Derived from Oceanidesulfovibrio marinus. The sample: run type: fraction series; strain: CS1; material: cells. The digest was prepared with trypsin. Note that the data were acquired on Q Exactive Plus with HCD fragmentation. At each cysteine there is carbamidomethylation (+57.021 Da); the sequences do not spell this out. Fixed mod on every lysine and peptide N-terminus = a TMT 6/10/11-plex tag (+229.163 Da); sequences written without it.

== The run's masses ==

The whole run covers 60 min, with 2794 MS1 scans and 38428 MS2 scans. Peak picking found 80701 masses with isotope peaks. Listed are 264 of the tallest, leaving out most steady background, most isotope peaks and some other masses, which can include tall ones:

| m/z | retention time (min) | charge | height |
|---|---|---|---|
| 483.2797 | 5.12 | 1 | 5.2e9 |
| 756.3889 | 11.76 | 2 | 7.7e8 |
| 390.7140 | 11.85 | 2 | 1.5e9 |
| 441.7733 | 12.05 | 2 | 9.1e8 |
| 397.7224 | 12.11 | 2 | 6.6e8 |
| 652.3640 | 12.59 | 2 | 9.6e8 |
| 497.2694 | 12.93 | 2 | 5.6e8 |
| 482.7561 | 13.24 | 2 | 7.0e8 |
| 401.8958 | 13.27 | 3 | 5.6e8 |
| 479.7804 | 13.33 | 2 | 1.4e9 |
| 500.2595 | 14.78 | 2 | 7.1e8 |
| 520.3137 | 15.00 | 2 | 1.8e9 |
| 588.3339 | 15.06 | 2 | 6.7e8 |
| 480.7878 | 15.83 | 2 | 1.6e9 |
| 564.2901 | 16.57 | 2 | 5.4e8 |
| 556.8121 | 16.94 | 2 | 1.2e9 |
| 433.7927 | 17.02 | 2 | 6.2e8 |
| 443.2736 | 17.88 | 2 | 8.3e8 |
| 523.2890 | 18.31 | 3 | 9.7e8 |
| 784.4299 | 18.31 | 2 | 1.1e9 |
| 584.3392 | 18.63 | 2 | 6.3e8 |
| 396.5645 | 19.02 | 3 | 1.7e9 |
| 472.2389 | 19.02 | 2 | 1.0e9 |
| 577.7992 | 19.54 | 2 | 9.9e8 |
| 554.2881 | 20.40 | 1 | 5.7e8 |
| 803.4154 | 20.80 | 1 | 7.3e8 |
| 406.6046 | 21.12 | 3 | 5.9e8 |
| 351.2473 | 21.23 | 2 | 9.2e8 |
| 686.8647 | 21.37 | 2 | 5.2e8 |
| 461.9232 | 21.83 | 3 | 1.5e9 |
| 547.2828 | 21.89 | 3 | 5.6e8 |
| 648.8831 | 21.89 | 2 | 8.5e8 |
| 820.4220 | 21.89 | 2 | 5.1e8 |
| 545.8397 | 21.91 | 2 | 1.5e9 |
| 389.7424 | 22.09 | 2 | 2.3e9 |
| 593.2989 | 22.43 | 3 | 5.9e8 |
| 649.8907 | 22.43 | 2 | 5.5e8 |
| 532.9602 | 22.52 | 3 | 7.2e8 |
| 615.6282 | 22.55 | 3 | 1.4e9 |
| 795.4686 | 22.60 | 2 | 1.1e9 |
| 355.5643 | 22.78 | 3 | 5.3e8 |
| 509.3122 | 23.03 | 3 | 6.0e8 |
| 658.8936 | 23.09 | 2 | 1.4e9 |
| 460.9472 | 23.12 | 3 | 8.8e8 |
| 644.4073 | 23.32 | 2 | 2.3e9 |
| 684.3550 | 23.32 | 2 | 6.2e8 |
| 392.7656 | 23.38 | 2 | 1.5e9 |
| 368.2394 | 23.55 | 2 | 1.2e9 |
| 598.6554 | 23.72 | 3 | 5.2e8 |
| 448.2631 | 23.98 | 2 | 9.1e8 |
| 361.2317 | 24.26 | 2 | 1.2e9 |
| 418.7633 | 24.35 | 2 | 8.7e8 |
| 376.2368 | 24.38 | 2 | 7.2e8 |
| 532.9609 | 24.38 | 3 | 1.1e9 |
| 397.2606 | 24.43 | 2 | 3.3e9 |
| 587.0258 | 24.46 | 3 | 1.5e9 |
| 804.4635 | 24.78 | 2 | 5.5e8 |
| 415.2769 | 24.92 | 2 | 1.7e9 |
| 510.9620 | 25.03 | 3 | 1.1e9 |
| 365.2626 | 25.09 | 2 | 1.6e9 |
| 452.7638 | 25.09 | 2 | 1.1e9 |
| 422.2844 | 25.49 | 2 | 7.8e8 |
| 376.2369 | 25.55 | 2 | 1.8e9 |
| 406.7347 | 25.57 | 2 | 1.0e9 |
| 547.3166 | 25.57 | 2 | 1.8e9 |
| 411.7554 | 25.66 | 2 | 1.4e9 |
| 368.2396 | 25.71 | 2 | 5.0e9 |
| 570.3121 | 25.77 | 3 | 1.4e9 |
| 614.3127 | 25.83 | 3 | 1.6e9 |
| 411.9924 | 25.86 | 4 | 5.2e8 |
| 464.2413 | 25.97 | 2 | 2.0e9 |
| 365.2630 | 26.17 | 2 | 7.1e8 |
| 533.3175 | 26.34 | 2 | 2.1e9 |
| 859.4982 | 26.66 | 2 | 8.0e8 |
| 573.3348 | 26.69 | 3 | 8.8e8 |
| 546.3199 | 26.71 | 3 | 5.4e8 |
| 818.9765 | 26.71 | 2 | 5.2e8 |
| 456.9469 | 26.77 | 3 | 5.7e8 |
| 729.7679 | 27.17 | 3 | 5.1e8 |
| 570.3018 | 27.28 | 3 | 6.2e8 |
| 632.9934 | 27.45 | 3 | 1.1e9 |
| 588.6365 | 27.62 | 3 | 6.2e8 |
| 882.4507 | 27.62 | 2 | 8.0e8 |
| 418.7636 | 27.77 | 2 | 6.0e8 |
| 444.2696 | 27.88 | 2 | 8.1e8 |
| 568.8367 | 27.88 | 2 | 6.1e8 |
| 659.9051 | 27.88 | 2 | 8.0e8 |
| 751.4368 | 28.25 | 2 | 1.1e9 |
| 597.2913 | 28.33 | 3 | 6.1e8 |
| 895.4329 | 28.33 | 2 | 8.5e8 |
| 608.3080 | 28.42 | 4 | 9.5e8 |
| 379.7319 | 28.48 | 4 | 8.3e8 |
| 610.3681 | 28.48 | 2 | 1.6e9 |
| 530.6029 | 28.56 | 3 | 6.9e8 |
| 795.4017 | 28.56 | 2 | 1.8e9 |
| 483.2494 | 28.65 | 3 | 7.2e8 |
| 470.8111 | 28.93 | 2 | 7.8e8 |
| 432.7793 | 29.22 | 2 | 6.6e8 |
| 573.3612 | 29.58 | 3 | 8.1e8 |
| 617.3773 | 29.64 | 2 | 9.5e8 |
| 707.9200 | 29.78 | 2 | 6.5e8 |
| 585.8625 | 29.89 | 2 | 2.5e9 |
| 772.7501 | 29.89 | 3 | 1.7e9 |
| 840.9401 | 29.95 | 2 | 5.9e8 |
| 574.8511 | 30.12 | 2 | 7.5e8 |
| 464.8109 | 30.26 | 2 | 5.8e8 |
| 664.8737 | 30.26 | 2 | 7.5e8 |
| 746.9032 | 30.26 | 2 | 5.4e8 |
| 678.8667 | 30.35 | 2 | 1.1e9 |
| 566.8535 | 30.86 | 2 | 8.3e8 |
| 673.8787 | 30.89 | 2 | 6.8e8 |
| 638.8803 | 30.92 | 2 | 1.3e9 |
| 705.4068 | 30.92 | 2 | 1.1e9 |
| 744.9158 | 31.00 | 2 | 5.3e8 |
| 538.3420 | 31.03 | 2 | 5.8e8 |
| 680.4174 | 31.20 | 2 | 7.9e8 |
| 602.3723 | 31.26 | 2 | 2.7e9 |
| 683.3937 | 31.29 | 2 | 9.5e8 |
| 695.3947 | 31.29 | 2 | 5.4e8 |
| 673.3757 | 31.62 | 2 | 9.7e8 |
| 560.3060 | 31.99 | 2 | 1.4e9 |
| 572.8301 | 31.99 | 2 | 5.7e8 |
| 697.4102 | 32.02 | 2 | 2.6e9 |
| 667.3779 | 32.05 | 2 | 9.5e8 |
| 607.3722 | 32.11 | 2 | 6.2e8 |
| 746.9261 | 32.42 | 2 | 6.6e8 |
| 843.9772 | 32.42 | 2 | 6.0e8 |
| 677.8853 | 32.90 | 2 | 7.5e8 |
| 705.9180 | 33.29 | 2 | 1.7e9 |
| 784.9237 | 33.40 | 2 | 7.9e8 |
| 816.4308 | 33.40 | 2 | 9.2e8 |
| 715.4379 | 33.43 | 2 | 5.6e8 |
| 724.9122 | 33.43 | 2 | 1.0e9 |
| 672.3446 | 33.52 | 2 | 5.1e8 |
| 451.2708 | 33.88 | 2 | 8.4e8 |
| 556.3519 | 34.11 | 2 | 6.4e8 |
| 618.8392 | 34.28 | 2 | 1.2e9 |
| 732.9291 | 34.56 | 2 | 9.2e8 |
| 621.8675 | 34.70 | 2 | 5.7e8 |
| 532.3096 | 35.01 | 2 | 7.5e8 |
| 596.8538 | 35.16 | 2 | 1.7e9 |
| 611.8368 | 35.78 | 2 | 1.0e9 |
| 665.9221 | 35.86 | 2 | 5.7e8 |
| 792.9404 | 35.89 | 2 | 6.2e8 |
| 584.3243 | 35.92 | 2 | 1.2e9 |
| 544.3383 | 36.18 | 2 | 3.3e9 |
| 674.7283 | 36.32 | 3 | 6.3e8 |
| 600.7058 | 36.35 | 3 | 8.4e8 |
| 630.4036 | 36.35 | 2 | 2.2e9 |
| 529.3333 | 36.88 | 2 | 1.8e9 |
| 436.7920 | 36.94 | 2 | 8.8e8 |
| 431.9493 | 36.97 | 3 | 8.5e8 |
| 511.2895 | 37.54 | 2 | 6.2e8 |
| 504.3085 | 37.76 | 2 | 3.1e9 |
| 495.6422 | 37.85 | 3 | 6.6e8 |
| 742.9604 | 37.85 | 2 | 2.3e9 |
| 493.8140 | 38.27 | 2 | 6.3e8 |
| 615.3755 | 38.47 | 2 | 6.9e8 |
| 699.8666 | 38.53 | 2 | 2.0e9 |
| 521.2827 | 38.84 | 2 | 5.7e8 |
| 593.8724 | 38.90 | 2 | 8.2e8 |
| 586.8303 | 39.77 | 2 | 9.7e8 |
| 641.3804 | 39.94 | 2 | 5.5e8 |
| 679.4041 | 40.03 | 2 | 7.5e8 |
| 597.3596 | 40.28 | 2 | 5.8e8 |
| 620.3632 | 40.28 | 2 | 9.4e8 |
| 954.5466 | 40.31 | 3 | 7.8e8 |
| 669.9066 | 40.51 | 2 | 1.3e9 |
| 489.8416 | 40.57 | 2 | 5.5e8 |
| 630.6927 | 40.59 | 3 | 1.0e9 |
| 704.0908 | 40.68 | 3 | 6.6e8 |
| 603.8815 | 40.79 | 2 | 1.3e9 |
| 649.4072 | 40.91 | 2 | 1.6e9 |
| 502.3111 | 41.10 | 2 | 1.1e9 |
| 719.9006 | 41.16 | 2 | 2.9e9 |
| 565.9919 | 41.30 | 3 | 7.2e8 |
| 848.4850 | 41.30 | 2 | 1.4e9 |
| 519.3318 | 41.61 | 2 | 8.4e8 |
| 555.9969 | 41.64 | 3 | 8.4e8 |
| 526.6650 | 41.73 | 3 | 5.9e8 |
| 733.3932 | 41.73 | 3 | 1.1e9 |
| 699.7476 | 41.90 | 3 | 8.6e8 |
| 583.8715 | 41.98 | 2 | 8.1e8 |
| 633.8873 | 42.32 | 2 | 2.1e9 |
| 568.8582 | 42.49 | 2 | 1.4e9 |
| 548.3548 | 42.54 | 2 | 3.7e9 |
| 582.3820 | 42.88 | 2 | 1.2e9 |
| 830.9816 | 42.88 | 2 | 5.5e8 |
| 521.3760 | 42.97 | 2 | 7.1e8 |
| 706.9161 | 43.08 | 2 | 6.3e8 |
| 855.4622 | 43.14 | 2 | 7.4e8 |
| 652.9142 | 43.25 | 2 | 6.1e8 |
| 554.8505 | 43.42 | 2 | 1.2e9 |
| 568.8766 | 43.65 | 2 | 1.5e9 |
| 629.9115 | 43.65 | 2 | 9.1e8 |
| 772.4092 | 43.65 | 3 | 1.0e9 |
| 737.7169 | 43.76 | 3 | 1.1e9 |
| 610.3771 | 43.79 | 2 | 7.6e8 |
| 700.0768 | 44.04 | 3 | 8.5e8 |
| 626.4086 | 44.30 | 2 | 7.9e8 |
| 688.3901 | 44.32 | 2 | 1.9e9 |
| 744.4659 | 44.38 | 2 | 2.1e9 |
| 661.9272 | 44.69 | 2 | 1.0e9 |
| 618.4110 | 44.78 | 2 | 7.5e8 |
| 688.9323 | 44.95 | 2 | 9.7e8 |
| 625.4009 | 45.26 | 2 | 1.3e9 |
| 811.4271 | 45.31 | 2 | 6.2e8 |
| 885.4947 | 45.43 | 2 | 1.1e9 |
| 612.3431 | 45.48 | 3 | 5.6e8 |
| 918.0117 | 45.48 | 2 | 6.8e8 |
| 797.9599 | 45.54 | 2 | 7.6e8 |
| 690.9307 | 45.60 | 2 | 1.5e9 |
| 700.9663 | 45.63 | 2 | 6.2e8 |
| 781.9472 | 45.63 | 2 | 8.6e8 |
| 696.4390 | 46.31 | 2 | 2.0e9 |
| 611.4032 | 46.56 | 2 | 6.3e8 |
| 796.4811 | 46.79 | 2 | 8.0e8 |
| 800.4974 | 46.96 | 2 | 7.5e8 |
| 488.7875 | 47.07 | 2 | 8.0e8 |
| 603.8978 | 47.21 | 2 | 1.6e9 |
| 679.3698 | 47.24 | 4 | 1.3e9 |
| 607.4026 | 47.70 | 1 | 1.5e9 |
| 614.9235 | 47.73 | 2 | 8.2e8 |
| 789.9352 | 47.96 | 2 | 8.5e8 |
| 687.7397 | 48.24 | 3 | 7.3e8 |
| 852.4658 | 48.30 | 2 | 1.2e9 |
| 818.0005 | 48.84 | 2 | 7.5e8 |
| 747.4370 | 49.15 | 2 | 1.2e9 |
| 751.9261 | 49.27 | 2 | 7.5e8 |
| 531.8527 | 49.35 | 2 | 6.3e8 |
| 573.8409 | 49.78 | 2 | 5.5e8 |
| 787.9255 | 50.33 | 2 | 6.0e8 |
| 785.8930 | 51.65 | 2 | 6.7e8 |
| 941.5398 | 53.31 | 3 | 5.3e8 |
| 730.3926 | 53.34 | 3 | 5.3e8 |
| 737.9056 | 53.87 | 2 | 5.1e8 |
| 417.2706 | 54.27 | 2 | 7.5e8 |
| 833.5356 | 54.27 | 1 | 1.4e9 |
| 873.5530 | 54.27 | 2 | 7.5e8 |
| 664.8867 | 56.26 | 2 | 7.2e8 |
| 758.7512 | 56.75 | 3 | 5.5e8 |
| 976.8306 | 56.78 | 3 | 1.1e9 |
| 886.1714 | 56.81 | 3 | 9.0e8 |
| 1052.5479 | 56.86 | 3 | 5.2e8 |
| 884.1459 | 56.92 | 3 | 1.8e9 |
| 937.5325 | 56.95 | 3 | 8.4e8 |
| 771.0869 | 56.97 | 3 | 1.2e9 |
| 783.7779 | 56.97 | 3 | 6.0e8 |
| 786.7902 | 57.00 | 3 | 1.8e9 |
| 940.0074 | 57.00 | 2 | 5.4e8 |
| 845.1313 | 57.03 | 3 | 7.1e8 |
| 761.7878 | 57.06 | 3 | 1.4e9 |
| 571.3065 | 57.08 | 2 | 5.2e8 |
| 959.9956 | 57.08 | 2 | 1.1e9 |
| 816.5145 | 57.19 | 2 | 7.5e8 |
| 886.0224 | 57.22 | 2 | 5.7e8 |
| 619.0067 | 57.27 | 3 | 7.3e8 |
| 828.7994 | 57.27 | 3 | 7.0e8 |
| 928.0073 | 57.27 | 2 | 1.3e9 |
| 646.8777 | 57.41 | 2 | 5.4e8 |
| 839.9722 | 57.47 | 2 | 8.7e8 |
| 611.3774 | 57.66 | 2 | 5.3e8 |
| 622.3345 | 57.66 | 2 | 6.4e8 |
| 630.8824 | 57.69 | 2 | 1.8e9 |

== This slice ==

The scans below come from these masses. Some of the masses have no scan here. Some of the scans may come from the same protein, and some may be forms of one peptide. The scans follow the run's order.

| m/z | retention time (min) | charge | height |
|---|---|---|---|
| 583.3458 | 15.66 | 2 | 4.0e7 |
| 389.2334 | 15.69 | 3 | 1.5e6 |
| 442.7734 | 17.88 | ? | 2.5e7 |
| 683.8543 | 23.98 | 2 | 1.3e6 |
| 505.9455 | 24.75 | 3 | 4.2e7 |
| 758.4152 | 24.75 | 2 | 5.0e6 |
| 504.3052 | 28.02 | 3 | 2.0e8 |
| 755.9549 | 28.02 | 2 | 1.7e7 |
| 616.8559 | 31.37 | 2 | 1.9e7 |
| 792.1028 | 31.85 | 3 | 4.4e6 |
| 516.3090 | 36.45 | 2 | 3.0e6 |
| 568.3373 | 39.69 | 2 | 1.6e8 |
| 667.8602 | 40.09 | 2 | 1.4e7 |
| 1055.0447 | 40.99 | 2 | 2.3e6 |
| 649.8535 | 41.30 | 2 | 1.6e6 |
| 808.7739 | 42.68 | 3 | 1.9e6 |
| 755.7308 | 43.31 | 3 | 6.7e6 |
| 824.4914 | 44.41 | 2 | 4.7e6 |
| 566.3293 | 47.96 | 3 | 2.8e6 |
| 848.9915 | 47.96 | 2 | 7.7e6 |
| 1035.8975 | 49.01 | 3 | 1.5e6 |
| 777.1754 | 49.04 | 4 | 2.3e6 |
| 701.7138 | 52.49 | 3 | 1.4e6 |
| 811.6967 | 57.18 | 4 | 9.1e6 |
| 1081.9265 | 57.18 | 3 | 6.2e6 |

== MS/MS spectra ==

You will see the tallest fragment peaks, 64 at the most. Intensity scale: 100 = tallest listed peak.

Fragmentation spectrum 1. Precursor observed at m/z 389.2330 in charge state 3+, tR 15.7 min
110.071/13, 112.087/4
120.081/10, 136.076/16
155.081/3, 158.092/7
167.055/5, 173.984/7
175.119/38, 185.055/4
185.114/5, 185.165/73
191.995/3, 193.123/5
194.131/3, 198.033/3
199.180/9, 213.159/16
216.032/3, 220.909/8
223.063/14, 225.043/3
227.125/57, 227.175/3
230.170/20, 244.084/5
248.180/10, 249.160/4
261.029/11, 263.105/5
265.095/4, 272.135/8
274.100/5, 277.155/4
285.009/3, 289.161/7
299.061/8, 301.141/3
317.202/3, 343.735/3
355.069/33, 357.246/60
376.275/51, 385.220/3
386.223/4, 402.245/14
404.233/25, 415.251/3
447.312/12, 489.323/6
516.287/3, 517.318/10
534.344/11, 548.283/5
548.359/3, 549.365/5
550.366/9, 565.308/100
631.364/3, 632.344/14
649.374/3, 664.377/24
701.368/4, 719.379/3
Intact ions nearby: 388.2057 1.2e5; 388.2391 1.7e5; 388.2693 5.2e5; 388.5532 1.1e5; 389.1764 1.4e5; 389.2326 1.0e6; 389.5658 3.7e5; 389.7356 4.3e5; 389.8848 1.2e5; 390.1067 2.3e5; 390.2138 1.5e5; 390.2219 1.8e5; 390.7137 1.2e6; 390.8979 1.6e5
Possible sequences:
#1 SSIDSAK	99%
From: Universal stress protein (DQK91_15740, A0A6P1ZDY6)
Fragment matches: 230.170 intact tag; 317.202 b1; 376.275 y1; 386.223 b2-H2O; 404.233 b2; 447.312 y2; 489.323 a3; 517.318 b3; 534.344 y3; 631.364 y4-H2O; 632.344 b4; 649.374 y4; 701.368 b5-H2O; 719.379 b5

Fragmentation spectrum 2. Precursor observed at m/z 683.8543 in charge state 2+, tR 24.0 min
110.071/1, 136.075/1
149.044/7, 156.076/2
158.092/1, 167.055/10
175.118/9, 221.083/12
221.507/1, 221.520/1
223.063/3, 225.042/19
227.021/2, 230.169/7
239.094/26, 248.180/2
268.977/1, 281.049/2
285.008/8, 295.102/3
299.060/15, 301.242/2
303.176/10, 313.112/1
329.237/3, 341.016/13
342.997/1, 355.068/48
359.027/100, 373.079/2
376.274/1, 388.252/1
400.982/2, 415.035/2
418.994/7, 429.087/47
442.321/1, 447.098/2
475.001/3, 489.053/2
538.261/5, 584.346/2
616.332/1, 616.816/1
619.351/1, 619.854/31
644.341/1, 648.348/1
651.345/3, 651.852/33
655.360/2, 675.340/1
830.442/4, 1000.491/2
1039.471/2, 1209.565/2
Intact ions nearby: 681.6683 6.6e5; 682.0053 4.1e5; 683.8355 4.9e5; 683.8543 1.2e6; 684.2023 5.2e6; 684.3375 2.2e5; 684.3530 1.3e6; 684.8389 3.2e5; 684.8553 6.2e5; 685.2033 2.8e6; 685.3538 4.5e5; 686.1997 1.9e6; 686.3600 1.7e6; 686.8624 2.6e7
Possible sequences:
#1 M[Oxidation]LNDM[Oxidation]NVLR	90%
From: Prepilin-type N-terminal cleavage/methylation domain-containing protein (DQK91_00620, A0A6P1ZL10)
Fragment matches: 158.092 y1-NH3; 175.118 y1; 230.169 intact tag; 648.348 y5; 651.852 precursor-CH4SO++; 655.360 b4-CH4SO; 675.340 precursor-NH3++

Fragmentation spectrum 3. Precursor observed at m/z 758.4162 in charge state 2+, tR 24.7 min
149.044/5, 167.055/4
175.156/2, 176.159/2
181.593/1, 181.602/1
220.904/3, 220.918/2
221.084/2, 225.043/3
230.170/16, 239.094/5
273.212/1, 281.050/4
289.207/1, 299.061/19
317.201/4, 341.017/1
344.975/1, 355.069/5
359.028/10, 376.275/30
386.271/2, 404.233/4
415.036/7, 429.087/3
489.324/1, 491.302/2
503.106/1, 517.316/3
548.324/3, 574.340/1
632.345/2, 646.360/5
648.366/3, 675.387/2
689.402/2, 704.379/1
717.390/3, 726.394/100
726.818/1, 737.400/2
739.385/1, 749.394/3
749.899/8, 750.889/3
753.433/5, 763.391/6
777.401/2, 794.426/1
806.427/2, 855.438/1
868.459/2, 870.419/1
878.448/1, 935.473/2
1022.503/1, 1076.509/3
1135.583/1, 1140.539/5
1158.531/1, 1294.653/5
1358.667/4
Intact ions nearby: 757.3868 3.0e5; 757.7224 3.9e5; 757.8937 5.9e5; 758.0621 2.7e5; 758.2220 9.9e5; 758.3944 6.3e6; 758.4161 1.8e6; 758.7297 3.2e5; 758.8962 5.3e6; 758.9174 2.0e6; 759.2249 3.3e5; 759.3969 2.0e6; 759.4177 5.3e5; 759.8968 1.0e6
Possible sequences:
#1 RFDDVYDK	99%
From: diguanylate cyclase (DQK91_08335, A0A6P1ZHD6)
Fragment matches: 230.170 intact tag; 376.275 y1; 386.271 b1; 491.302 y2; 648.366 b3; 749.899 precursor-NH3++; 753.433 y4; 763.391 b4; 868.459 y5
Looks chimeric with: SSLEMTM[Oxidation]DK [z=2] - 404.233 b2; 517.316 b3; 646.360 b4; 739.385 y4; 777.401 b5; 870.419 y5; 878.448 b6

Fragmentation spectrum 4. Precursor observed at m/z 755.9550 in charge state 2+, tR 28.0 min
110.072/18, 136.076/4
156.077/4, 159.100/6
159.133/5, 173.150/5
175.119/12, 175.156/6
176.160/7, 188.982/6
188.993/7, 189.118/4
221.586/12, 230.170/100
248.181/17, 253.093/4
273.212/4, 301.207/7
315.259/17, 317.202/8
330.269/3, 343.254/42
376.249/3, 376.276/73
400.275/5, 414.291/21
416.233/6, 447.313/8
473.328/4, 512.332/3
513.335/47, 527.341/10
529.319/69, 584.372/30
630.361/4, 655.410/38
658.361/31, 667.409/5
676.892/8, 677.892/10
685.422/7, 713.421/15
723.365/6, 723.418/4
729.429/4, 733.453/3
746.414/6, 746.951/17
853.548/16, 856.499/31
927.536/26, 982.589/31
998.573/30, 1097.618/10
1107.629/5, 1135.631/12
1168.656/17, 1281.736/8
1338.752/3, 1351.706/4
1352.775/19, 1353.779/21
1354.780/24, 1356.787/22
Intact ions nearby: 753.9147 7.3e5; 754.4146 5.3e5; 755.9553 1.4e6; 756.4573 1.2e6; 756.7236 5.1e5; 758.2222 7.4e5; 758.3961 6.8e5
Possible sequences:
#1 LADEVVAAHK	99%
From: Bifunctional protein PyrR (pyrR, A0A6P1ZJS2)
Fragment matches: 110.072 Imm-H; 230.170 intact tag; 315.259 a1; 343.254 b1; 376.276 y1; 414.291 b2; 513.335 y2; 529.319 b3; 584.372 y3; 655.410 y4; 658.361 b4; 746.951 precursor-H2O++; 853.548 y6; 856.499 b6; 927.536 b7; 982.589 y7; 998.573 b8; 1097.618 y8; 1135.631 b9; 1168.656 y9

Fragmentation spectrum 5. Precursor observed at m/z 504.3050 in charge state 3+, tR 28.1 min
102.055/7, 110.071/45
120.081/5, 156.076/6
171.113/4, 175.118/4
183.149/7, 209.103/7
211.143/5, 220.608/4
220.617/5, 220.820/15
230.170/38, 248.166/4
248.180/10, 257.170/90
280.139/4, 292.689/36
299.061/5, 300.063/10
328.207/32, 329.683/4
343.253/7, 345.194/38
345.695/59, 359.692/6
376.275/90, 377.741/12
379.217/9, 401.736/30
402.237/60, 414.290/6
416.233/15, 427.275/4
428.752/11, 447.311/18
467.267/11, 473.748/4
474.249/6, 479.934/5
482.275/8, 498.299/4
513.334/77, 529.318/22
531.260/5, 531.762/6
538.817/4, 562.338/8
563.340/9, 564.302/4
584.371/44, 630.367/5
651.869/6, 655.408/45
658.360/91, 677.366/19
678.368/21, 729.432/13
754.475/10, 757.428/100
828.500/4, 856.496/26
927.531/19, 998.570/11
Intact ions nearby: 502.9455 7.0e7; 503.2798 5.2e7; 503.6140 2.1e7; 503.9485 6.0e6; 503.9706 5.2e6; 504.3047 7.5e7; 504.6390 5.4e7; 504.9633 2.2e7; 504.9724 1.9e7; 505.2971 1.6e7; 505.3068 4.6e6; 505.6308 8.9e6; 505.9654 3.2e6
The same neutral mass as scan 4, at another charge and at about the same time. The peaks in common include that scan's b4, b6, b7, b8, y1, y2, y3 and y4.
Possible sequences:
#1 LADEVVAAHK	99%
From: Bifunctional protein PyrR (pyrR, A0A6P1ZJS2)
Fragment matches: 102.055 Imm-E; 110.071 Imm-H; 171.113 VA internal; 209.103 AH internal; 230.170 intact tag; 257.170 y2++; 280.139 AAH internal; 292.689 y3++; 328.207 y4++; 343.253 b1; 376.275 y1; 377.741 y5++; 414.290 b2; 427.275 y6++; 498.299 precursor-H2O+++; 513.334 y2; 529.318 b3; 584.371 y3; 630.367 a4; 655.408 y4; 658.360 b4; 729.432 a5; 754.475 y5; 757.428 b5; 828.500 a6; 856.496 b6; 927.531 b7; 998.570 b8

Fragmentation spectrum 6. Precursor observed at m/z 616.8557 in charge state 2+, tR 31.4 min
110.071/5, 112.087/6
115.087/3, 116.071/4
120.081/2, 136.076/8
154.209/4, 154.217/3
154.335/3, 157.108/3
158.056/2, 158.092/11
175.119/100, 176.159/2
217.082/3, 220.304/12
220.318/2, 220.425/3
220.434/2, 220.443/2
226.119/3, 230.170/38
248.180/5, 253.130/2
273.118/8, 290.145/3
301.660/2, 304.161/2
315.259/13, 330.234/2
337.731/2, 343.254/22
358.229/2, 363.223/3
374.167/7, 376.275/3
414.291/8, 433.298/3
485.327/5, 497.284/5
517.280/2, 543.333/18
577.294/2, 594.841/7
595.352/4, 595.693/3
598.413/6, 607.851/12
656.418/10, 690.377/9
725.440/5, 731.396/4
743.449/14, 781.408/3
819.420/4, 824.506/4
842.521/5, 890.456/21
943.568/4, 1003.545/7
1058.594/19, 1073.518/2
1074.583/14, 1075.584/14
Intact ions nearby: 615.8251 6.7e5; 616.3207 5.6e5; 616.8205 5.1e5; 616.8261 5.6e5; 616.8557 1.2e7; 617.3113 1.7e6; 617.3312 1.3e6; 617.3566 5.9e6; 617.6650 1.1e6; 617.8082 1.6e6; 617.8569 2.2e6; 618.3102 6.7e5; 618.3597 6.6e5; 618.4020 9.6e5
Possible sequences:
#1 IAELSVTDR	99%
From: Aspartate aminotransferase family protein (E8L03_14020, A0ABX6NJX7)
Fragment matches: 112.087 Imm-R-NH3; 157.108 y1-H2O; 158.092 y1-NH3; 175.119 y1; 217.082 TD internal; 230.170 intact tag; 273.118 y2-NH3; 290.145 y2; 315.259 a1; 343.254 b1; 374.167 y3-NH3; 414.291 b2; 543.333 b3; 577.294 y5; 607.851 precursor-H2O++; 656.418 b4; 690.377 y6; 725.440 b5-H2O; 743.449 b5; 819.420 y7; 824.506 b6-H2O; 842.521 b6; 890.456 y8; 943.568 b7; 1058.594 b8

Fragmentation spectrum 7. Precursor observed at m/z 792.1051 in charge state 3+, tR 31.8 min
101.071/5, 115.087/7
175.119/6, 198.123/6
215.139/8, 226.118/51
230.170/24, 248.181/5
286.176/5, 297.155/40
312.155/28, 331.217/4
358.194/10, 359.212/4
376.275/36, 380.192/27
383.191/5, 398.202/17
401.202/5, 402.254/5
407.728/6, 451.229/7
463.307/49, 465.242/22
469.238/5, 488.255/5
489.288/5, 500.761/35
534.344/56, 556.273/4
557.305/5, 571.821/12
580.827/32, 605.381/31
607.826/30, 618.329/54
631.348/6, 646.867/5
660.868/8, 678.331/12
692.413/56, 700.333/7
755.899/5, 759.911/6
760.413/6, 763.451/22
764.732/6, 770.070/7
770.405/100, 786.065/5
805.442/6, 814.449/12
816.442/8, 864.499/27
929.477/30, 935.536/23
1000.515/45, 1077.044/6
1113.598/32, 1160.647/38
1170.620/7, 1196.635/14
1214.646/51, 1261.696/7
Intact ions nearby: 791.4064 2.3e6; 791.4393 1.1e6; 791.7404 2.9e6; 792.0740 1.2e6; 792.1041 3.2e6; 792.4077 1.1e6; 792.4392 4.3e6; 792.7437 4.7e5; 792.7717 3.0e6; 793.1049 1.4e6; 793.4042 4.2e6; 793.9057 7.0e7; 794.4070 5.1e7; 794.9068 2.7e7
Possible sequences:
#1 TASEPVDAITPQATASAASK	99%
From: ABC-type transport auxiliary lipoprotein component domain-containing protein (E8L03_14350, A0ABX6NHB8)
Fragment matches: 101.071 Imm-Q; 198.123 PQ-CO internal; 215.139 IT internal; 226.118 PQ internal; 230.170 intact tag; 286.176 AIT internal; 297.155 PQA internal; 312.155 PVD internal; 331.217 b1; 376.275 y1; 383.191 PVDA internal; 398.202 TPQA internal; 401.202 DAIT internal; 402.254 b2; 463.307 y2; 469.238 PQATA internal; 489.288 b3; 534.344 y3; 556.273 PQATAS internal; 571.821 y10-H2O++; 580.827 y10++; 605.381 y4; 618.329 b4; 631.348 y11++; 692.413 y5; 763.451 y6; 814.449 b6; 864.499 y7; 929.477 b7; 935.536 y8; 1000.515 b8; 1113.598 b9; 1160.647 y10; 1196.635 b10-H2O; 1214.646 b10; 1261.696 y11

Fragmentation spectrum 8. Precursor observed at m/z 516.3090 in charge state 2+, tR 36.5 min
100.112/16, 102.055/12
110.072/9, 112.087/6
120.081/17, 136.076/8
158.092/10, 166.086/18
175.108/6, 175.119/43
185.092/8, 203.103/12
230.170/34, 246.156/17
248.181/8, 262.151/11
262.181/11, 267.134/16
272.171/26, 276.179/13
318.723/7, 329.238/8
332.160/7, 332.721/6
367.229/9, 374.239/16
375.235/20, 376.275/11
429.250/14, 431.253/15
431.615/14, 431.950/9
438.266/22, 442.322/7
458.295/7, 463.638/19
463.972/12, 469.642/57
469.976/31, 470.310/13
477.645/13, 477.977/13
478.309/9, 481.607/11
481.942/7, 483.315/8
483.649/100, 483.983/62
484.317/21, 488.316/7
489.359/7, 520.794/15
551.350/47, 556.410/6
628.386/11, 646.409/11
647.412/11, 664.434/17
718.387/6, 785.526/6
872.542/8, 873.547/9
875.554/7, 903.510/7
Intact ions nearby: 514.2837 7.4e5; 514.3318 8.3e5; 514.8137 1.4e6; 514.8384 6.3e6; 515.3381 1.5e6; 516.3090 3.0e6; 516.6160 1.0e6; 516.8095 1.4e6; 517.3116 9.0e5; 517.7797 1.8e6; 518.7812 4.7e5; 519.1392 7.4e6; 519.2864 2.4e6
Possible sequences:
#1 HALITTF	98%
From: NADH-quinone oxidoreductase subunit L (E8L03_00070, A0ABX6NB69)
Fragment matches: 110.072 Imm-H; 120.081 Imm-F; 166.086 y1; 230.170 intact tag; 267.134 y2; 332.721 b4++; 367.229 b1; 374.239 b5-H2O++; 438.266 b2; 551.350 b3; 664.434 b4

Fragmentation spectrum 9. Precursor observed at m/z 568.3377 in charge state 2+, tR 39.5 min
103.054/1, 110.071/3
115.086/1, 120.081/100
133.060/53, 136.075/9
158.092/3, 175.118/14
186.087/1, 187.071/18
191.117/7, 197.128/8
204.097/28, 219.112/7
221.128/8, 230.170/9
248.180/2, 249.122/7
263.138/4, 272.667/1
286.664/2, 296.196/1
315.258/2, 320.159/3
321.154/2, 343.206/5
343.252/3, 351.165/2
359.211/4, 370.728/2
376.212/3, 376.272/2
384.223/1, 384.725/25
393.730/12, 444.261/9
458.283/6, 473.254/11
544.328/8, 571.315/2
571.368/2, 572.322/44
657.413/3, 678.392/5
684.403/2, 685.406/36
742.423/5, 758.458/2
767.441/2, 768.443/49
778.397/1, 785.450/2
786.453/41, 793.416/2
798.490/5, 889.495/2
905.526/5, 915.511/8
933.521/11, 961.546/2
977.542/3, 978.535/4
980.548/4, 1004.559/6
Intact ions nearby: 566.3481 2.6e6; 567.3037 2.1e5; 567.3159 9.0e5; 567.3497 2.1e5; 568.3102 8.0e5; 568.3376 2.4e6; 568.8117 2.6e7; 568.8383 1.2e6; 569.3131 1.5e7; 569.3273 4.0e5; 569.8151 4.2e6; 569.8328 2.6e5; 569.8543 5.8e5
Possible sequences:
#1 LDINLYR	90%
From: Bifunctional protein PyrR (pyrR, A0A6P1ZJS2)
Fragment matches: 136.075 Imm-Y; 158.092 y1-NH3; 175.118 y1; 230.170 intact tag; 315.258 a1; 321.154 y2-NH3; 343.252 b1; 458.283 b2; 571.368 b3; 657.413 a4; 678.392 y5; 685.406 b4; 793.416 y6; 798.490 b5; 961.546 b6

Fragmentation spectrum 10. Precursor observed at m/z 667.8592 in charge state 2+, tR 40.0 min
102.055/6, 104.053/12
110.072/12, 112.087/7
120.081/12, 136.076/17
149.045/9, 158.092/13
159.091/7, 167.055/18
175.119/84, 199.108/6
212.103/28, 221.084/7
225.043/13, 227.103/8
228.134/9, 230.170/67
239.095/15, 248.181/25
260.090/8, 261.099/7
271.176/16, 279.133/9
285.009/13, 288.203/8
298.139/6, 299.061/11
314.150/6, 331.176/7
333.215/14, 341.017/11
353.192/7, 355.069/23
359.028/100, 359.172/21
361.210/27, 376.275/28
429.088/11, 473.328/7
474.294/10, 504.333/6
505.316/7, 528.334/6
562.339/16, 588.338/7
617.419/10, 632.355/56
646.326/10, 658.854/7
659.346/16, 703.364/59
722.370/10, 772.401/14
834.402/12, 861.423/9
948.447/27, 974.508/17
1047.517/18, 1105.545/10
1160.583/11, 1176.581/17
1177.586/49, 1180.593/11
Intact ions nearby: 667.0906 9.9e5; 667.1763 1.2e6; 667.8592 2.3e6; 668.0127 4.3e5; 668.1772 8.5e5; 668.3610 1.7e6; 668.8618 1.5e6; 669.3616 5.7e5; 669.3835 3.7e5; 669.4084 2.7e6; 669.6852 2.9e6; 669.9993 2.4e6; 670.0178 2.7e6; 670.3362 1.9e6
Possible sequences:
#1 MLNDMNVLR	99%
From: Prepilin-type N-terminal cleavage/methylation domain-containing protein (DQK91_00620, A0A6P1ZL10)
Fragment matches: 104.053 Imm-M; 112.087 Imm-R-NH3; 158.092 y1-NH3; 175.119 y1; 230.170 intact tag; 271.176 y2-NH3; 288.203 y2; 333.215 a1; 361.210 b1; 474.294 b2; 588.338 b3; 632.355 y5; 658.854 precursor-H2O++; 659.346 precursor-NH3++; 703.364 b4; 834.402 b5; 861.423 y7; 948.447 b6; 974.508 y8; 1047.517 b7

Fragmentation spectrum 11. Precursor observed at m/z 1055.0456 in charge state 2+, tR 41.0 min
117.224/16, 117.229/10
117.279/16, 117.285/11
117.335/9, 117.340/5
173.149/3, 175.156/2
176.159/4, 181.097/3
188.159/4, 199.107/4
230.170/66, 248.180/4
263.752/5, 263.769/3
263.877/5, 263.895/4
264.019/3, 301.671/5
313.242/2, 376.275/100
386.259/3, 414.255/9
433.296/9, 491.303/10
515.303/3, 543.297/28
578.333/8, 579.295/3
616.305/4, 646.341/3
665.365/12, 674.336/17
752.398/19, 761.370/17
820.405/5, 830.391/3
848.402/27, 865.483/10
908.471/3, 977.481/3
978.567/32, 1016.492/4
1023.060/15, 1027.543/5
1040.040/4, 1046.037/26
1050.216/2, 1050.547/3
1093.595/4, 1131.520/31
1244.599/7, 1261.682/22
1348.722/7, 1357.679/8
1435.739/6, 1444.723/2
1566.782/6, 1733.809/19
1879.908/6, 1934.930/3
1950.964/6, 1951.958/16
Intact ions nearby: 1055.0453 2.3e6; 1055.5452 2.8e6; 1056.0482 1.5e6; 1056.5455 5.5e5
Possible sequences:
#1 PSEMSSPADLLSSSDK	99%
From: diguanylate cyclase (DQK91_08335, A0A6P1ZHD6)
Fragment matches: 230.170 intact tag; 376.275 y1; 386.259 a2; 414.255 b2; 491.303 y2; 515.303 a3; 543.297 b3; 578.333 y3; 646.341 a4; 665.365 y4; 674.336 b4; 752.398 y5; 761.370 b5; 820.405 a6; 830.391 b6-H2O; 848.402 b6; 865.483 y6; 978.567 y7; 1016.492 b8; 1046.037 precursor-H2O++; 1093.595 y8; 1131.520 b9; 1244.599 b10; 1261.682 y10; 1348.722 y11; 1357.679 b11; 1435.739 y12; 1444.723 b12; 1566.782 y13; 1733.809 b15

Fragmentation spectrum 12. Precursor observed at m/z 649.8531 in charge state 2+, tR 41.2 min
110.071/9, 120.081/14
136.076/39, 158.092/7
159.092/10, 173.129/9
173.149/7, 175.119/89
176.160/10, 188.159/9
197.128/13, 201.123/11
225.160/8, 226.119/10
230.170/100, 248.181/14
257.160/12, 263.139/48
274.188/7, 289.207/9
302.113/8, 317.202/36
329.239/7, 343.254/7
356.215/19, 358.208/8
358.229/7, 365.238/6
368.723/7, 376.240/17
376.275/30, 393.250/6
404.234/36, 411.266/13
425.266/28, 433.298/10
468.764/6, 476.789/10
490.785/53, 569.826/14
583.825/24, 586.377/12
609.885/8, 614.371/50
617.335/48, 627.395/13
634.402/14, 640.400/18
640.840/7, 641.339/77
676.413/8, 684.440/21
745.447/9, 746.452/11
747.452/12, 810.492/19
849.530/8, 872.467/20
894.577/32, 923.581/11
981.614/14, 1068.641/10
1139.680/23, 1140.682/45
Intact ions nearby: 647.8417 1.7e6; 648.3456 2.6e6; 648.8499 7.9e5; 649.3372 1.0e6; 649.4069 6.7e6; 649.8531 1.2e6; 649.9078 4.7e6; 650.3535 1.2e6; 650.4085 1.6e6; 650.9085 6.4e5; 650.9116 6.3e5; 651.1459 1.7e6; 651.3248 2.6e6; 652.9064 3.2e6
Possible sequences: no reliable match

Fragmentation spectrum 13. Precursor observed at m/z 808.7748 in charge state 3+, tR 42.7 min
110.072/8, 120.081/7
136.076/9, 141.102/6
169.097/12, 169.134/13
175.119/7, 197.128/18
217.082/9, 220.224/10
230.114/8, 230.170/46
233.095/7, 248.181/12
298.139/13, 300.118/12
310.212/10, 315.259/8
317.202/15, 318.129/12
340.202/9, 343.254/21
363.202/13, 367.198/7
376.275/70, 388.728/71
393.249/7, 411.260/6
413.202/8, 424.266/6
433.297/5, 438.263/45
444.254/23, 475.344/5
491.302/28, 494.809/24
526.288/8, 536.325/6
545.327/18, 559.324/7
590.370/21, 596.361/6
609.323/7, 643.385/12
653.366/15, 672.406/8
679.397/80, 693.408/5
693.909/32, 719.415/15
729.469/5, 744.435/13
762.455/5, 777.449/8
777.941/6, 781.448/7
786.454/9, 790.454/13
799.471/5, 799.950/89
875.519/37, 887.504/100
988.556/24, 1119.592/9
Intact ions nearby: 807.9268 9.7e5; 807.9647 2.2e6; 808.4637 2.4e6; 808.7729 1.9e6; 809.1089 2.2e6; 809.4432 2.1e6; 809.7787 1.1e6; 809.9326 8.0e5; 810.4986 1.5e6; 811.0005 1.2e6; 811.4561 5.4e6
Possible sequences:
#1 SPPPAPVITDTMTPAEVDK	99%
From: Mechanosensitive ion channel (E8L03_12145, A0ABX6NHK5)
Fragment matches: 230.170 intact tag; 298.139 PAE internal; 300.118 TDT-H2O internal; 310.212 PVI internal; 317.202 b1; 318.129 TDT internal; 363.202 PPPA internal; 376.275 y1; 411.260 PVIT internal; 444.254 y6++; 491.302 y2; 526.288 PVITD internal; 559.324 PPPAPV internal; 590.370 y3; 679.397 b5; 719.415 y4; 790.454 y5; 875.519 b7; 887.504 y6; 988.556 y7; 1119.592 y8

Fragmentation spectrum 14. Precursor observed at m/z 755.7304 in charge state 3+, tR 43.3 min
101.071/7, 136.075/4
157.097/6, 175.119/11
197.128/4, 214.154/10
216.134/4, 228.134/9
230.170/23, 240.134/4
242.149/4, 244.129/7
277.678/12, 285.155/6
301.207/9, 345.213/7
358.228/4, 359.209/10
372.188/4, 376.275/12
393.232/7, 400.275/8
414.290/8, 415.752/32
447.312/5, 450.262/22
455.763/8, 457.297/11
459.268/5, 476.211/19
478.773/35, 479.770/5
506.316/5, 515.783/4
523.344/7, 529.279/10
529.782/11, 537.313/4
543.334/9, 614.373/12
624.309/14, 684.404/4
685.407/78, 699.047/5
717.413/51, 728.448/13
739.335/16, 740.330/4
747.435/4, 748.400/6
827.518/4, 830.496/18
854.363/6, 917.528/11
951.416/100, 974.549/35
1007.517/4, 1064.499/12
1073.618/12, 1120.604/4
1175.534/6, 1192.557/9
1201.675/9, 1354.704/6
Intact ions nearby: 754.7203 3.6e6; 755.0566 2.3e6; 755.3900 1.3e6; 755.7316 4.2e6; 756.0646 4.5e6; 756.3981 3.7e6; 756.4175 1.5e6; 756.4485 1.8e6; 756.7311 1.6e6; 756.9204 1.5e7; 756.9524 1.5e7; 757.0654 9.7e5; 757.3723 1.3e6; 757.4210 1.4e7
Possible sequences:
#1 AVGPYLSGVQIPDDNTAYR	99%
From: NADH-quinone oxidoreductase subunit L (E8L03_00070, A0ABX6NB69)
Fragment matches: 101.071 Imm-Q; 136.075 Imm-Y; 157.097 VG internal; 175.119 y1; 214.154 QI-CO internal; 228.134 VQ internal; 230.170 intact tag; 242.149 QI internal; 244.129 SGV internal; 285.155 GVQ internal; 301.207 b1; 372.188 SGVQ internal; 400.275 b2; 457.297 b3; 476.211 y8++; 624.309 y5; 717.413 b5; 739.335 y6; 830.496 b6; 854.363 y7; 917.528 b7; 951.416 y8; 974.549 b8; 1064.499 y9; 1073.618 b9; 1175.534 y10-NH3; 1192.557 y10; 1201.675 b10

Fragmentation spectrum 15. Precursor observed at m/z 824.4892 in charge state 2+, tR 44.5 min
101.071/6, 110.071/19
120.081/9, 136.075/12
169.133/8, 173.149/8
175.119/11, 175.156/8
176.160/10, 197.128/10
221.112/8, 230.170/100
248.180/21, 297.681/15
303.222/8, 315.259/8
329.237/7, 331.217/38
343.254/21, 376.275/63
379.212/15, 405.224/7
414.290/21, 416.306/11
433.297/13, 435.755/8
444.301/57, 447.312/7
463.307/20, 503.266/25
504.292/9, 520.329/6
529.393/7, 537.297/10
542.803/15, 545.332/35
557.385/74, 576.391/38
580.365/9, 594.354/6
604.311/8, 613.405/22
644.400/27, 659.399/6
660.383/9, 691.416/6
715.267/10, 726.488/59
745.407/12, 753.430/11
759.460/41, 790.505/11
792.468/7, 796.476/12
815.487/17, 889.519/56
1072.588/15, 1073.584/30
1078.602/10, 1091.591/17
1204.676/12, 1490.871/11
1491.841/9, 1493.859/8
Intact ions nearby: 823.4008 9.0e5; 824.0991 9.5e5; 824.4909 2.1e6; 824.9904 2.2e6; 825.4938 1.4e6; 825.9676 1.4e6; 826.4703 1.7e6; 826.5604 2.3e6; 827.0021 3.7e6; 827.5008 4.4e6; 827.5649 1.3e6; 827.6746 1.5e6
Possible sequences:
#1 TILW[Oxidation]PTDLSK	90%
From: Universal stress protein (DQK91_15740, A0A6P1ZDY6)
Fragment matches: 230.170 intact tag; 303.222 a1; 331.217 b1; 376.275 y1; 416.306 a2; 444.301 b2; 463.307 y2; 529.393 a3; 537.297 y7-H2O++; 557.385 b3; 576.391 y3; 691.416 y4; 759.460 b4; 792.468 y5; 815.487 precursor-H2O++; 889.519 y6; 1072.588 b7; 1073.584 y7-H2O; 1091.591 y7; 1204.676 y8

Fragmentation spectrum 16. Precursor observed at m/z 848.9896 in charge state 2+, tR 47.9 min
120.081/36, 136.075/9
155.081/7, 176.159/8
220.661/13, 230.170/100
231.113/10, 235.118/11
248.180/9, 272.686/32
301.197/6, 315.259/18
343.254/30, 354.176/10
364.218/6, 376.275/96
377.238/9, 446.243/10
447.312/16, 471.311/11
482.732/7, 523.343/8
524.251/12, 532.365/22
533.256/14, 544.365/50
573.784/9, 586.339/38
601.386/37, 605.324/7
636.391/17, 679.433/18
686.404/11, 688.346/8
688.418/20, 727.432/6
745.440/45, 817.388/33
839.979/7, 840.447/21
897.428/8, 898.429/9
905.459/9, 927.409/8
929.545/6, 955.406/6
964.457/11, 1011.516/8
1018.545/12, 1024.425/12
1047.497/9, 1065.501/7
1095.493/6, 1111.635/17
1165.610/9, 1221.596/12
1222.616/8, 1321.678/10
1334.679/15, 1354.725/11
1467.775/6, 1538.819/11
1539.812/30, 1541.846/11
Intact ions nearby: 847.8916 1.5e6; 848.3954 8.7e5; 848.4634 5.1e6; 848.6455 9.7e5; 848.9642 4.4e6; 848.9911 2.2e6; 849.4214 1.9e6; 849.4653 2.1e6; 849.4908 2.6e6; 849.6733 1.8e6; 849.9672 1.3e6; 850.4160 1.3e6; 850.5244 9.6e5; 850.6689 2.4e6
Possible sequences:
#1 IQDSTMIFGVK	99%
From: Mechanosensitive ion channel (E8L03_12145, A0ABX6NHK5)
Fragment matches: 120.081 Imm-F; 230.170 intact tag; 315.259 a1; 343.254 b1; 376.275 y1; 471.311 b2; 532.365 y3; 586.339 b3; 605.324 y9-NH3++; 679.433 y4; 839.979 precursor-H2O++; 905.459 b6; 1018.545 b7; 1111.635 y8; 1165.610 b8; 1354.725 y10

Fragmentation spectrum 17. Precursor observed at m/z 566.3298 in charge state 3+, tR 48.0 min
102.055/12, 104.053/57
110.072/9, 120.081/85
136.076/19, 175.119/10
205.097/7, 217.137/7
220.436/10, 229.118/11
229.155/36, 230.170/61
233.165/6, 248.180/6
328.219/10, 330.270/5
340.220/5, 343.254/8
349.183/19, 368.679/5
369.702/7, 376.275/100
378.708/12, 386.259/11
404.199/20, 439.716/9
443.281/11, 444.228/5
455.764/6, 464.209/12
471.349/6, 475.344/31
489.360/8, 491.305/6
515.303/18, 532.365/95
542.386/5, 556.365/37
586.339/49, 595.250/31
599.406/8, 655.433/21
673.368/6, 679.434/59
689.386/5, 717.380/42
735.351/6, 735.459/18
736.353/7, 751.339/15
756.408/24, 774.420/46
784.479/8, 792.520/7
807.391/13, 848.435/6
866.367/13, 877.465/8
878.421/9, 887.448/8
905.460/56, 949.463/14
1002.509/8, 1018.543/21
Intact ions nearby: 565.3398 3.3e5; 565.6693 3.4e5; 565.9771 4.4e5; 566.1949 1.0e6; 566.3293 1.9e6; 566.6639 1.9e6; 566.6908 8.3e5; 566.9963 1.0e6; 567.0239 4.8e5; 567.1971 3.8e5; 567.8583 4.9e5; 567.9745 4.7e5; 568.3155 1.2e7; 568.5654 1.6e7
Same neutral mass as scan 16, at another charge and at about the same time. Recurring here: scan 16's b1, b3, b6, b7, y1, y3 and y4.
Possible sequences:
#1 IQDSTMIFGVK	99%
From: Mechanosensitive ion channel (E8L03_12145, A0ABX6NHK5)
Fragment matches: 104.053 Imm-M; 120.081 Imm-F; 205.097 FG internal; 230.170 intact tag; 340.220 y4++; 343.254 b1; 376.275 y1; 475.344 y2; 532.365 y3; 586.339 b3; 673.368 b4; 679.434 y4; 756.408 b5-H2O; 774.420 b5; 792.520 y5; 877.465 a6; 887.448 b6-H2O; 905.460 b6; 1018.543 b7

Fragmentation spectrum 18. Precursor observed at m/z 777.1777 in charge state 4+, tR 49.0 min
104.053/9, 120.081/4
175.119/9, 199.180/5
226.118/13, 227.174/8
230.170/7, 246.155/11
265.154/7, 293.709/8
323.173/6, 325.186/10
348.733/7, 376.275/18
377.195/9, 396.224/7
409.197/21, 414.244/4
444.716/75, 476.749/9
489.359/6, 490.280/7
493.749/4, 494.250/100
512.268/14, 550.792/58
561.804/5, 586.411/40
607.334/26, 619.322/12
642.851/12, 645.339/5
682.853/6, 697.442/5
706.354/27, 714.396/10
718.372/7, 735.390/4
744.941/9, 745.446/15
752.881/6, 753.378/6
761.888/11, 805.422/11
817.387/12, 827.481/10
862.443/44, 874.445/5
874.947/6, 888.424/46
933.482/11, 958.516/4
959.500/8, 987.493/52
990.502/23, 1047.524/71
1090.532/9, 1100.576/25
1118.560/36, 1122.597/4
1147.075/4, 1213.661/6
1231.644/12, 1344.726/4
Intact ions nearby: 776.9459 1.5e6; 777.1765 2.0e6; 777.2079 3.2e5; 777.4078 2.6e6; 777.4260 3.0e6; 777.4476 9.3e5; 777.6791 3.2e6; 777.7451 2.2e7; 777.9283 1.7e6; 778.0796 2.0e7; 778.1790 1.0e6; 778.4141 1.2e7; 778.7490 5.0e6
Possible sequences:
#1 INEQLMNDEEFKDDLVQPIK	90%
From: Mechanosensitive ion channel (E8L03_12145, A0ABX6NHK5)
Fragment matches: 104.053 Imm-M; 120.081 Imm-F; 230.170 intact tag; 293.709 y3++; 376.275 y1; 489.359 y2; 586.411 y3; 697.442 y4-NH3; 714.396 b4; 827.481 b5; 958.516 b6; 1090.532 b14++; 1147.075 b15++
Looks chimeric with: ESAQGDAVLLAGGAGVSELMAR [z=3] - 175.119 y1; 246.155 y2; 377.195 y3; 490.280 y4; 619.322 y5; 645.339 b4; 706.354 y6; 805.422 y7; 817.387 b6; 862.443 y8; 888.424 b7; 933.482 y9; 987.493 b8; 990.502 y10; 1047.524 y11; 1100.576 b9; 1118.560 y12; 1213.661 b10; 1231.644 y13; 1344.726 y14

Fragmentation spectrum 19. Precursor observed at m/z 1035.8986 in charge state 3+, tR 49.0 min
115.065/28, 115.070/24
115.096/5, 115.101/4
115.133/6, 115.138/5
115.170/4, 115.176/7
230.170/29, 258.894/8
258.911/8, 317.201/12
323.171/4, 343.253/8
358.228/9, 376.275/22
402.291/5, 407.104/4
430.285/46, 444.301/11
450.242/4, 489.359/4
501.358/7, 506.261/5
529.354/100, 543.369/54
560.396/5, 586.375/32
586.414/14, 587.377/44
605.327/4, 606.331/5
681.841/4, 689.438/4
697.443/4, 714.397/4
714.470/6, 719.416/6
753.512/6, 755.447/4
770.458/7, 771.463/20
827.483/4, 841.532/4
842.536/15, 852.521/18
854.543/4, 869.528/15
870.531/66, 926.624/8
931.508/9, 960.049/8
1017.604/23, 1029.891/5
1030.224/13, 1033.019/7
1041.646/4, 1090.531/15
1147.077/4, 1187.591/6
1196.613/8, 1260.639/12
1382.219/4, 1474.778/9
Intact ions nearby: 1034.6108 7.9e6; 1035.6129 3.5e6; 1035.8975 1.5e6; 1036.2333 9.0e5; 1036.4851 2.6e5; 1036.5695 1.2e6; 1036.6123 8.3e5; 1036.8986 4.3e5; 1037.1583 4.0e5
Same neutral mass as scan 18, in a different charge state and at about the same time. Shared peaks include that scan's b4, b5, b14++, b15++, y1, y2 and y3.
Possible sequences:
#1 INEQLMNDEEFKDDLVQPIK	99%
From: Mechanosensitive ion channel (E8L03_12145, A0ABX6NHK5)
Fragment matches: 230.170 intact tag; 343.253 b1; 376.275 y1; 489.359 y2; 586.414 y3; 697.443 y4-NH3; 714.397 b4; 714.470 y4; 827.483 b5; 926.624 y6; 960.049 y12++; 1029.891 precursor-H2O+++; 1030.224 precursor-NH3+++; 1033.019 b13++; 1041.646 y7; 1090.531 b14++; 1147.077 b15++; 1187.591 b8; 1196.613 b16++; 1260.639 b17++; 1382.219 y19++

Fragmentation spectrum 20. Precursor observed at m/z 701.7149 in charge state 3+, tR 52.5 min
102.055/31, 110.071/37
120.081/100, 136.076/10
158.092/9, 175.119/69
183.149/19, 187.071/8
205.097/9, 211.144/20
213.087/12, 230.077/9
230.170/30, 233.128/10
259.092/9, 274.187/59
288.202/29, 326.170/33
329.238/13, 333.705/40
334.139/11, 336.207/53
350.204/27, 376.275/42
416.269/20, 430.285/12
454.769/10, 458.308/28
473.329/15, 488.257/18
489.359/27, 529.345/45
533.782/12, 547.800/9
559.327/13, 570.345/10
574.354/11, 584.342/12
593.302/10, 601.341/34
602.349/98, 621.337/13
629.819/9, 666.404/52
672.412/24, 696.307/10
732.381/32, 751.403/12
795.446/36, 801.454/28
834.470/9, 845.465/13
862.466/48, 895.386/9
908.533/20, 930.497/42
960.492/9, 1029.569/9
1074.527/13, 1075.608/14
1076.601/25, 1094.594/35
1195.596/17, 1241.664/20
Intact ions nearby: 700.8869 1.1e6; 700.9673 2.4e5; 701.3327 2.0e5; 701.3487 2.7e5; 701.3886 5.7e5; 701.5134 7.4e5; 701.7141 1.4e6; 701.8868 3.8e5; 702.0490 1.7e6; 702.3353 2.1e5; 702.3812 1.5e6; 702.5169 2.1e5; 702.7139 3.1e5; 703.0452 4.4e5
Possible sequences:
#1 VSWPYFGELEHAAVLR	99%
From: ABC-type transport auxiliary lipoprotein component domain-containing protein (E8L03_14350, A0ABX6NHB8)
Fragment matches: 102.055 Imm-E; 110.071 Imm-H; 120.081 Imm-F; 136.076 Imm-Y; 158.092 y1-NH3; 175.119 y1; 187.071 GE internal; 205.097 FG internal; 230.170 intact tag; 288.202 y2; 329.238 b1; 333.705 y6++; 334.139 FGE internal; 416.269 b2; 454.769 y8++; 458.308 y4; 529.345 y5; 547.800 y10++; 574.354 a3; 584.342 b3-H2O; 602.349 b3; 621.337 y11++; 666.404 y6; 795.446 y7; 834.470 a5; 862.466 b5; 908.533 y8; 1094.594 y10; 1195.596 b8; 1241.664 y11

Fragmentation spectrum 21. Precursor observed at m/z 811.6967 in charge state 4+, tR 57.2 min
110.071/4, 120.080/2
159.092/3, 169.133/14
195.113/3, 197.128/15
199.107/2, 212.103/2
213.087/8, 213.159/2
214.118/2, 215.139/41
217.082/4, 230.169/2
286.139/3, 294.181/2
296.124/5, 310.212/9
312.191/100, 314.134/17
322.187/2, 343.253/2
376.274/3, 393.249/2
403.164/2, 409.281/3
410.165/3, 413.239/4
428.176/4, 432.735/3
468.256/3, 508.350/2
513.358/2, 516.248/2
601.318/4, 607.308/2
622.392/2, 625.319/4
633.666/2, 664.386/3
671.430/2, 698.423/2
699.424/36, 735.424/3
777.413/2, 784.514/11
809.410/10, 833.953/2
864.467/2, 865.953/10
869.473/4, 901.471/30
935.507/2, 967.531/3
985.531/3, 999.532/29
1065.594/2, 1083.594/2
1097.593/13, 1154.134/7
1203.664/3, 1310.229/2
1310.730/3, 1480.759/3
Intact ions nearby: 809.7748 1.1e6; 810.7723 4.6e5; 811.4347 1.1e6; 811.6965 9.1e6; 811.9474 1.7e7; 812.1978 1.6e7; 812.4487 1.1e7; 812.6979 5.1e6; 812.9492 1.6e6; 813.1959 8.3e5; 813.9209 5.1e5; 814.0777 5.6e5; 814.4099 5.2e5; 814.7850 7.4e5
Possible sequences:
#1 GTYLAEAM[Oxidation]GDLIHLAPVPVLVVNPDTPPV	99%
From: Universal stress protein (DQK91_15740, A0A6P1ZDY6)
Fragment matches: 110.071 Imm-H; 195.113 PP internal; 197.128 y2-H2O; 199.107 TP internal; 212.103 NP internal; 213.087 PD internal; 213.159 VL internal; 214.118 VN internal; 215.139 y2; 217.082 DT internal; 230.169 intact tag; 286.139 GDL internal; 294.181 y3-H2O; 296.124 PDT-H2O internal; 310.212 PVL internal; 312.191 y3; 314.134 PDT internal; 322.187 HLA internal; 393.249 PVPV internal; 409.281 VPVL internal; 413.239 y4; 428.176 NPDT internal; 508.350 PVLVV internal; 607.308 y6-H2O; 622.392 PVLVVN internal; 625.319 y6; 664.386 b4; 735.424 b5; 809.410 b13++; 864.467 b6; 865.953 b14++; 901.471 b15++; 935.507 b7; 999.532 b17++; 1097.593 b19++; 1154.134 b20++; 1203.664 b21++; 1310.229 b23++; 1310.730 b23++ iso1; 1480.759 b12

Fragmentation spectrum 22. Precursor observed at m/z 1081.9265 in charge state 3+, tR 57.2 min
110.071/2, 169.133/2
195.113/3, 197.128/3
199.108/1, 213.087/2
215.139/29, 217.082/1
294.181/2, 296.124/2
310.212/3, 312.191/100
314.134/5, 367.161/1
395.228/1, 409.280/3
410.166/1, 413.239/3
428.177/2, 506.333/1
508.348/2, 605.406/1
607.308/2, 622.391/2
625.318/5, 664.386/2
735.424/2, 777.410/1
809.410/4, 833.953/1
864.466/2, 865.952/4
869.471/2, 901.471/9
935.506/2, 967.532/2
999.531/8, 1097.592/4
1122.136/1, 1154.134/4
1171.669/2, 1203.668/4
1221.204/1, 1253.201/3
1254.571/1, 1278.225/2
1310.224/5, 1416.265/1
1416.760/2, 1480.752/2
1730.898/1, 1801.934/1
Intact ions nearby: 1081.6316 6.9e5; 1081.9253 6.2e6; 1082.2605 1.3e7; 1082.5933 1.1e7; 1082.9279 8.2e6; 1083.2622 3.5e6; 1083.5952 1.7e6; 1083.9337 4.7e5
The same neutral mass as scan 21, in a different charge state and at about the same time. The peaks in common include scan 21's b19++, b20++, b21++, b23++, y2, y3, y4 and y6.
Possible sequences:
#1 GTYLAEAM[Oxidation]GDLIHLAPVPVLVVNPDTPPV	99%
From: Universal stress protein (DQK91_15740, A0A6P1ZDY6)
Fragment matches: 110.071 Imm-H; 195.113 PP internal; 197.128 y2-H2O; 199.108 TP internal; 213.087 PD internal; 215.139 y2; 217.082 DT internal; 294.181 y3-H2O; 296.124 PDT-H2O internal; 310.212 PVL internal; 312.191 y3; 314.134 PDT internal; 395.228 y4-H2O; 409.280 VPVL internal; 413.239 y4; 428.177 NPDT internal; 506.333 PVPVL internal; 508.348 PVLVV internal; 607.308 y6-H2O; 622.391 PVLVVN internal; 625.318 y6; 664.386 b4; 735.424 b5; 809.410 b13++; 864.466 b6; 865.952 b14++; 901.471 b15++; 935.506 b7; 999.531 b17++; 1097.592 b19++; 1154.134 b20++; 1203.668 b21++; 1253.201 b22++; 1310.224 b23++; 1416.265 b25++; 1416.760 b12-CH4SO; 1480.752 b12; 1730.898 b14; 1801.934 b15

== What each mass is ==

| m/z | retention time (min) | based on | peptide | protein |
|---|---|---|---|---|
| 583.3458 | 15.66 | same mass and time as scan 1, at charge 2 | SSIDSAK | Universal stress protein (A0A6P1ZDY6) |
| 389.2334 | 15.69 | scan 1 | SSIDSAK | Universal stress protein (A0A6P1ZDY6) |
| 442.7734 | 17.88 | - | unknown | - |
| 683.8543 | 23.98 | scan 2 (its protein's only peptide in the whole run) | M[Oxidation]LNDM[Oxidation]NVLR | Prepilin-type N-terminal cleavage/methylation domain-containing protein (A0A6P1ZL10) (rests on one peptide) |
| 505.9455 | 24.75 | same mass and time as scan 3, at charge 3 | RFDDVYDK | diguanylate cyclase (A0A6P1ZHD6) |
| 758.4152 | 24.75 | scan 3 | RFDDVYDK | diguanylate cyclase (A0A6P1ZHD6) |
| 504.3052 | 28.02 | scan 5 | LADEVVAAHK | pyrR |
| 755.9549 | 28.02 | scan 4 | LADEVVAAHK | pyrR |
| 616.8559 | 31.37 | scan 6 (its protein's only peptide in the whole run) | IAELSVTDR | Aspartate aminotransferase family protein (A0ABX6NJX7) (rests on one peptide) |
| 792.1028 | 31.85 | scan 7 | TASEPVDAITPQATASAASK | ABC-type transport auxiliary lipoprotein component domain-containing protein (A0ABX6NHB8) |
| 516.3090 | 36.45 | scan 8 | HALITTF | NADH-quinone oxidoreductase subunit L (A0ABX6NB69) |
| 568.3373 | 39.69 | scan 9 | LDINLYR | pyrR |
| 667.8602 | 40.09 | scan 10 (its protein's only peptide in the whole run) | MLNDMNVLR | Prepilin-type N-terminal cleavage/methylation domain-containing protein (A0A6P1ZL10) (rests on one peptide) |
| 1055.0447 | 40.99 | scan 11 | PSEMSSPADLLSSSDK | diguanylate cyclase (A0A6P1ZHD6) |
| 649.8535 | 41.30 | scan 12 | unknown | - |
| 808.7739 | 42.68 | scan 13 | SPPPAPVITDTMTPAEVDK | Mechanosensitive ion channel (A0ABX6NHK5) |
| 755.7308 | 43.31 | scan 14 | AVGPYLSGVQIPDDNTAYR | NADH-quinone oxidoreductase subunit L (A0ABX6NB69) |
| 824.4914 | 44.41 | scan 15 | TILW[Oxidation]PTDLSK | Universal stress protein (A0A6P1ZDY6) |
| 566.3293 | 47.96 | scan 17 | IQDSTMIFGVK | Mechanosensitive ion channel (A0ABX6NHK5) |
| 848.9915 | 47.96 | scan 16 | IQDSTMIFGVK | Mechanosensitive ion channel (A0ABX6NHK5) |
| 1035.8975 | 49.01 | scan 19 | INEQLMNDEEFKDDLVQPIK | Mechanosensitive ion channel (A0ABX6NHK5) |
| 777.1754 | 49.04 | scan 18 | INEQLMNDEEFKDDLVQPIK | Mechanosensitive ion channel (A0ABX6NHK5) |
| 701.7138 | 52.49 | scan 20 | VSWPYFGELEHAAVLR | ABC-type transport auxiliary lipoprotein component domain-containing protein (A0ABX6NHB8) |
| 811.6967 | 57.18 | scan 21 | GTYLAEAM[Oxidation]GDLIHLAPVPVLVVNPDTPPV | Universal stress protein (A0A6P1ZDY6) |
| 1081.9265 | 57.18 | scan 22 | GTYLAEAM[Oxidation]GDLIHLAPVPVLVVNPDTPPV | Universal stress protein (A0A6P1ZDY6) |

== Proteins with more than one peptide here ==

- Scans 1, 15, 21 and 22: 3 peptides of Universal stress protein (DQK91_15740, A0A6P1ZDY6). These scans cover residues 5-21 and 127-155 of its 155 residues.
- Scans 3 and 11: 2 peptides of diguanylate cyclase (DQK91_08335, A0A6P1ZHD6). These scans cover residues 175-182 and 295-310 of its 327 residues.
- Scans 4, 5 and 9: 2 peptides of Bifunctional protein PyrR (pyrR, A0A6P1ZJS2). These scans cover residues 20-29 and 67-73 of its 177 residues.
- Scans 7 and 20: 2 peptides of ABC-type transport auxiliary lipoprotein component domain-containing protein (E8L03_14350, A0ABX6NHB8). These scans cover residues 123-138 and 177-196 of its 218 residues.
- Scans 8 and 14: 2 peptides of NADH-quinone oxidoreductase subunit L (E8L03_00070, A0ABX6NB69). These scans cover residues 88-94 and 581-599 of its 644 residues.
- Scans 13, 16, 17, 18 and 19: 3 peptides of Mechanosensitive ion channel (E8L03_12145, A0ABX6NHK5). These scans cover residues 81-99, 713-732 and 739-749 of its 820 residues.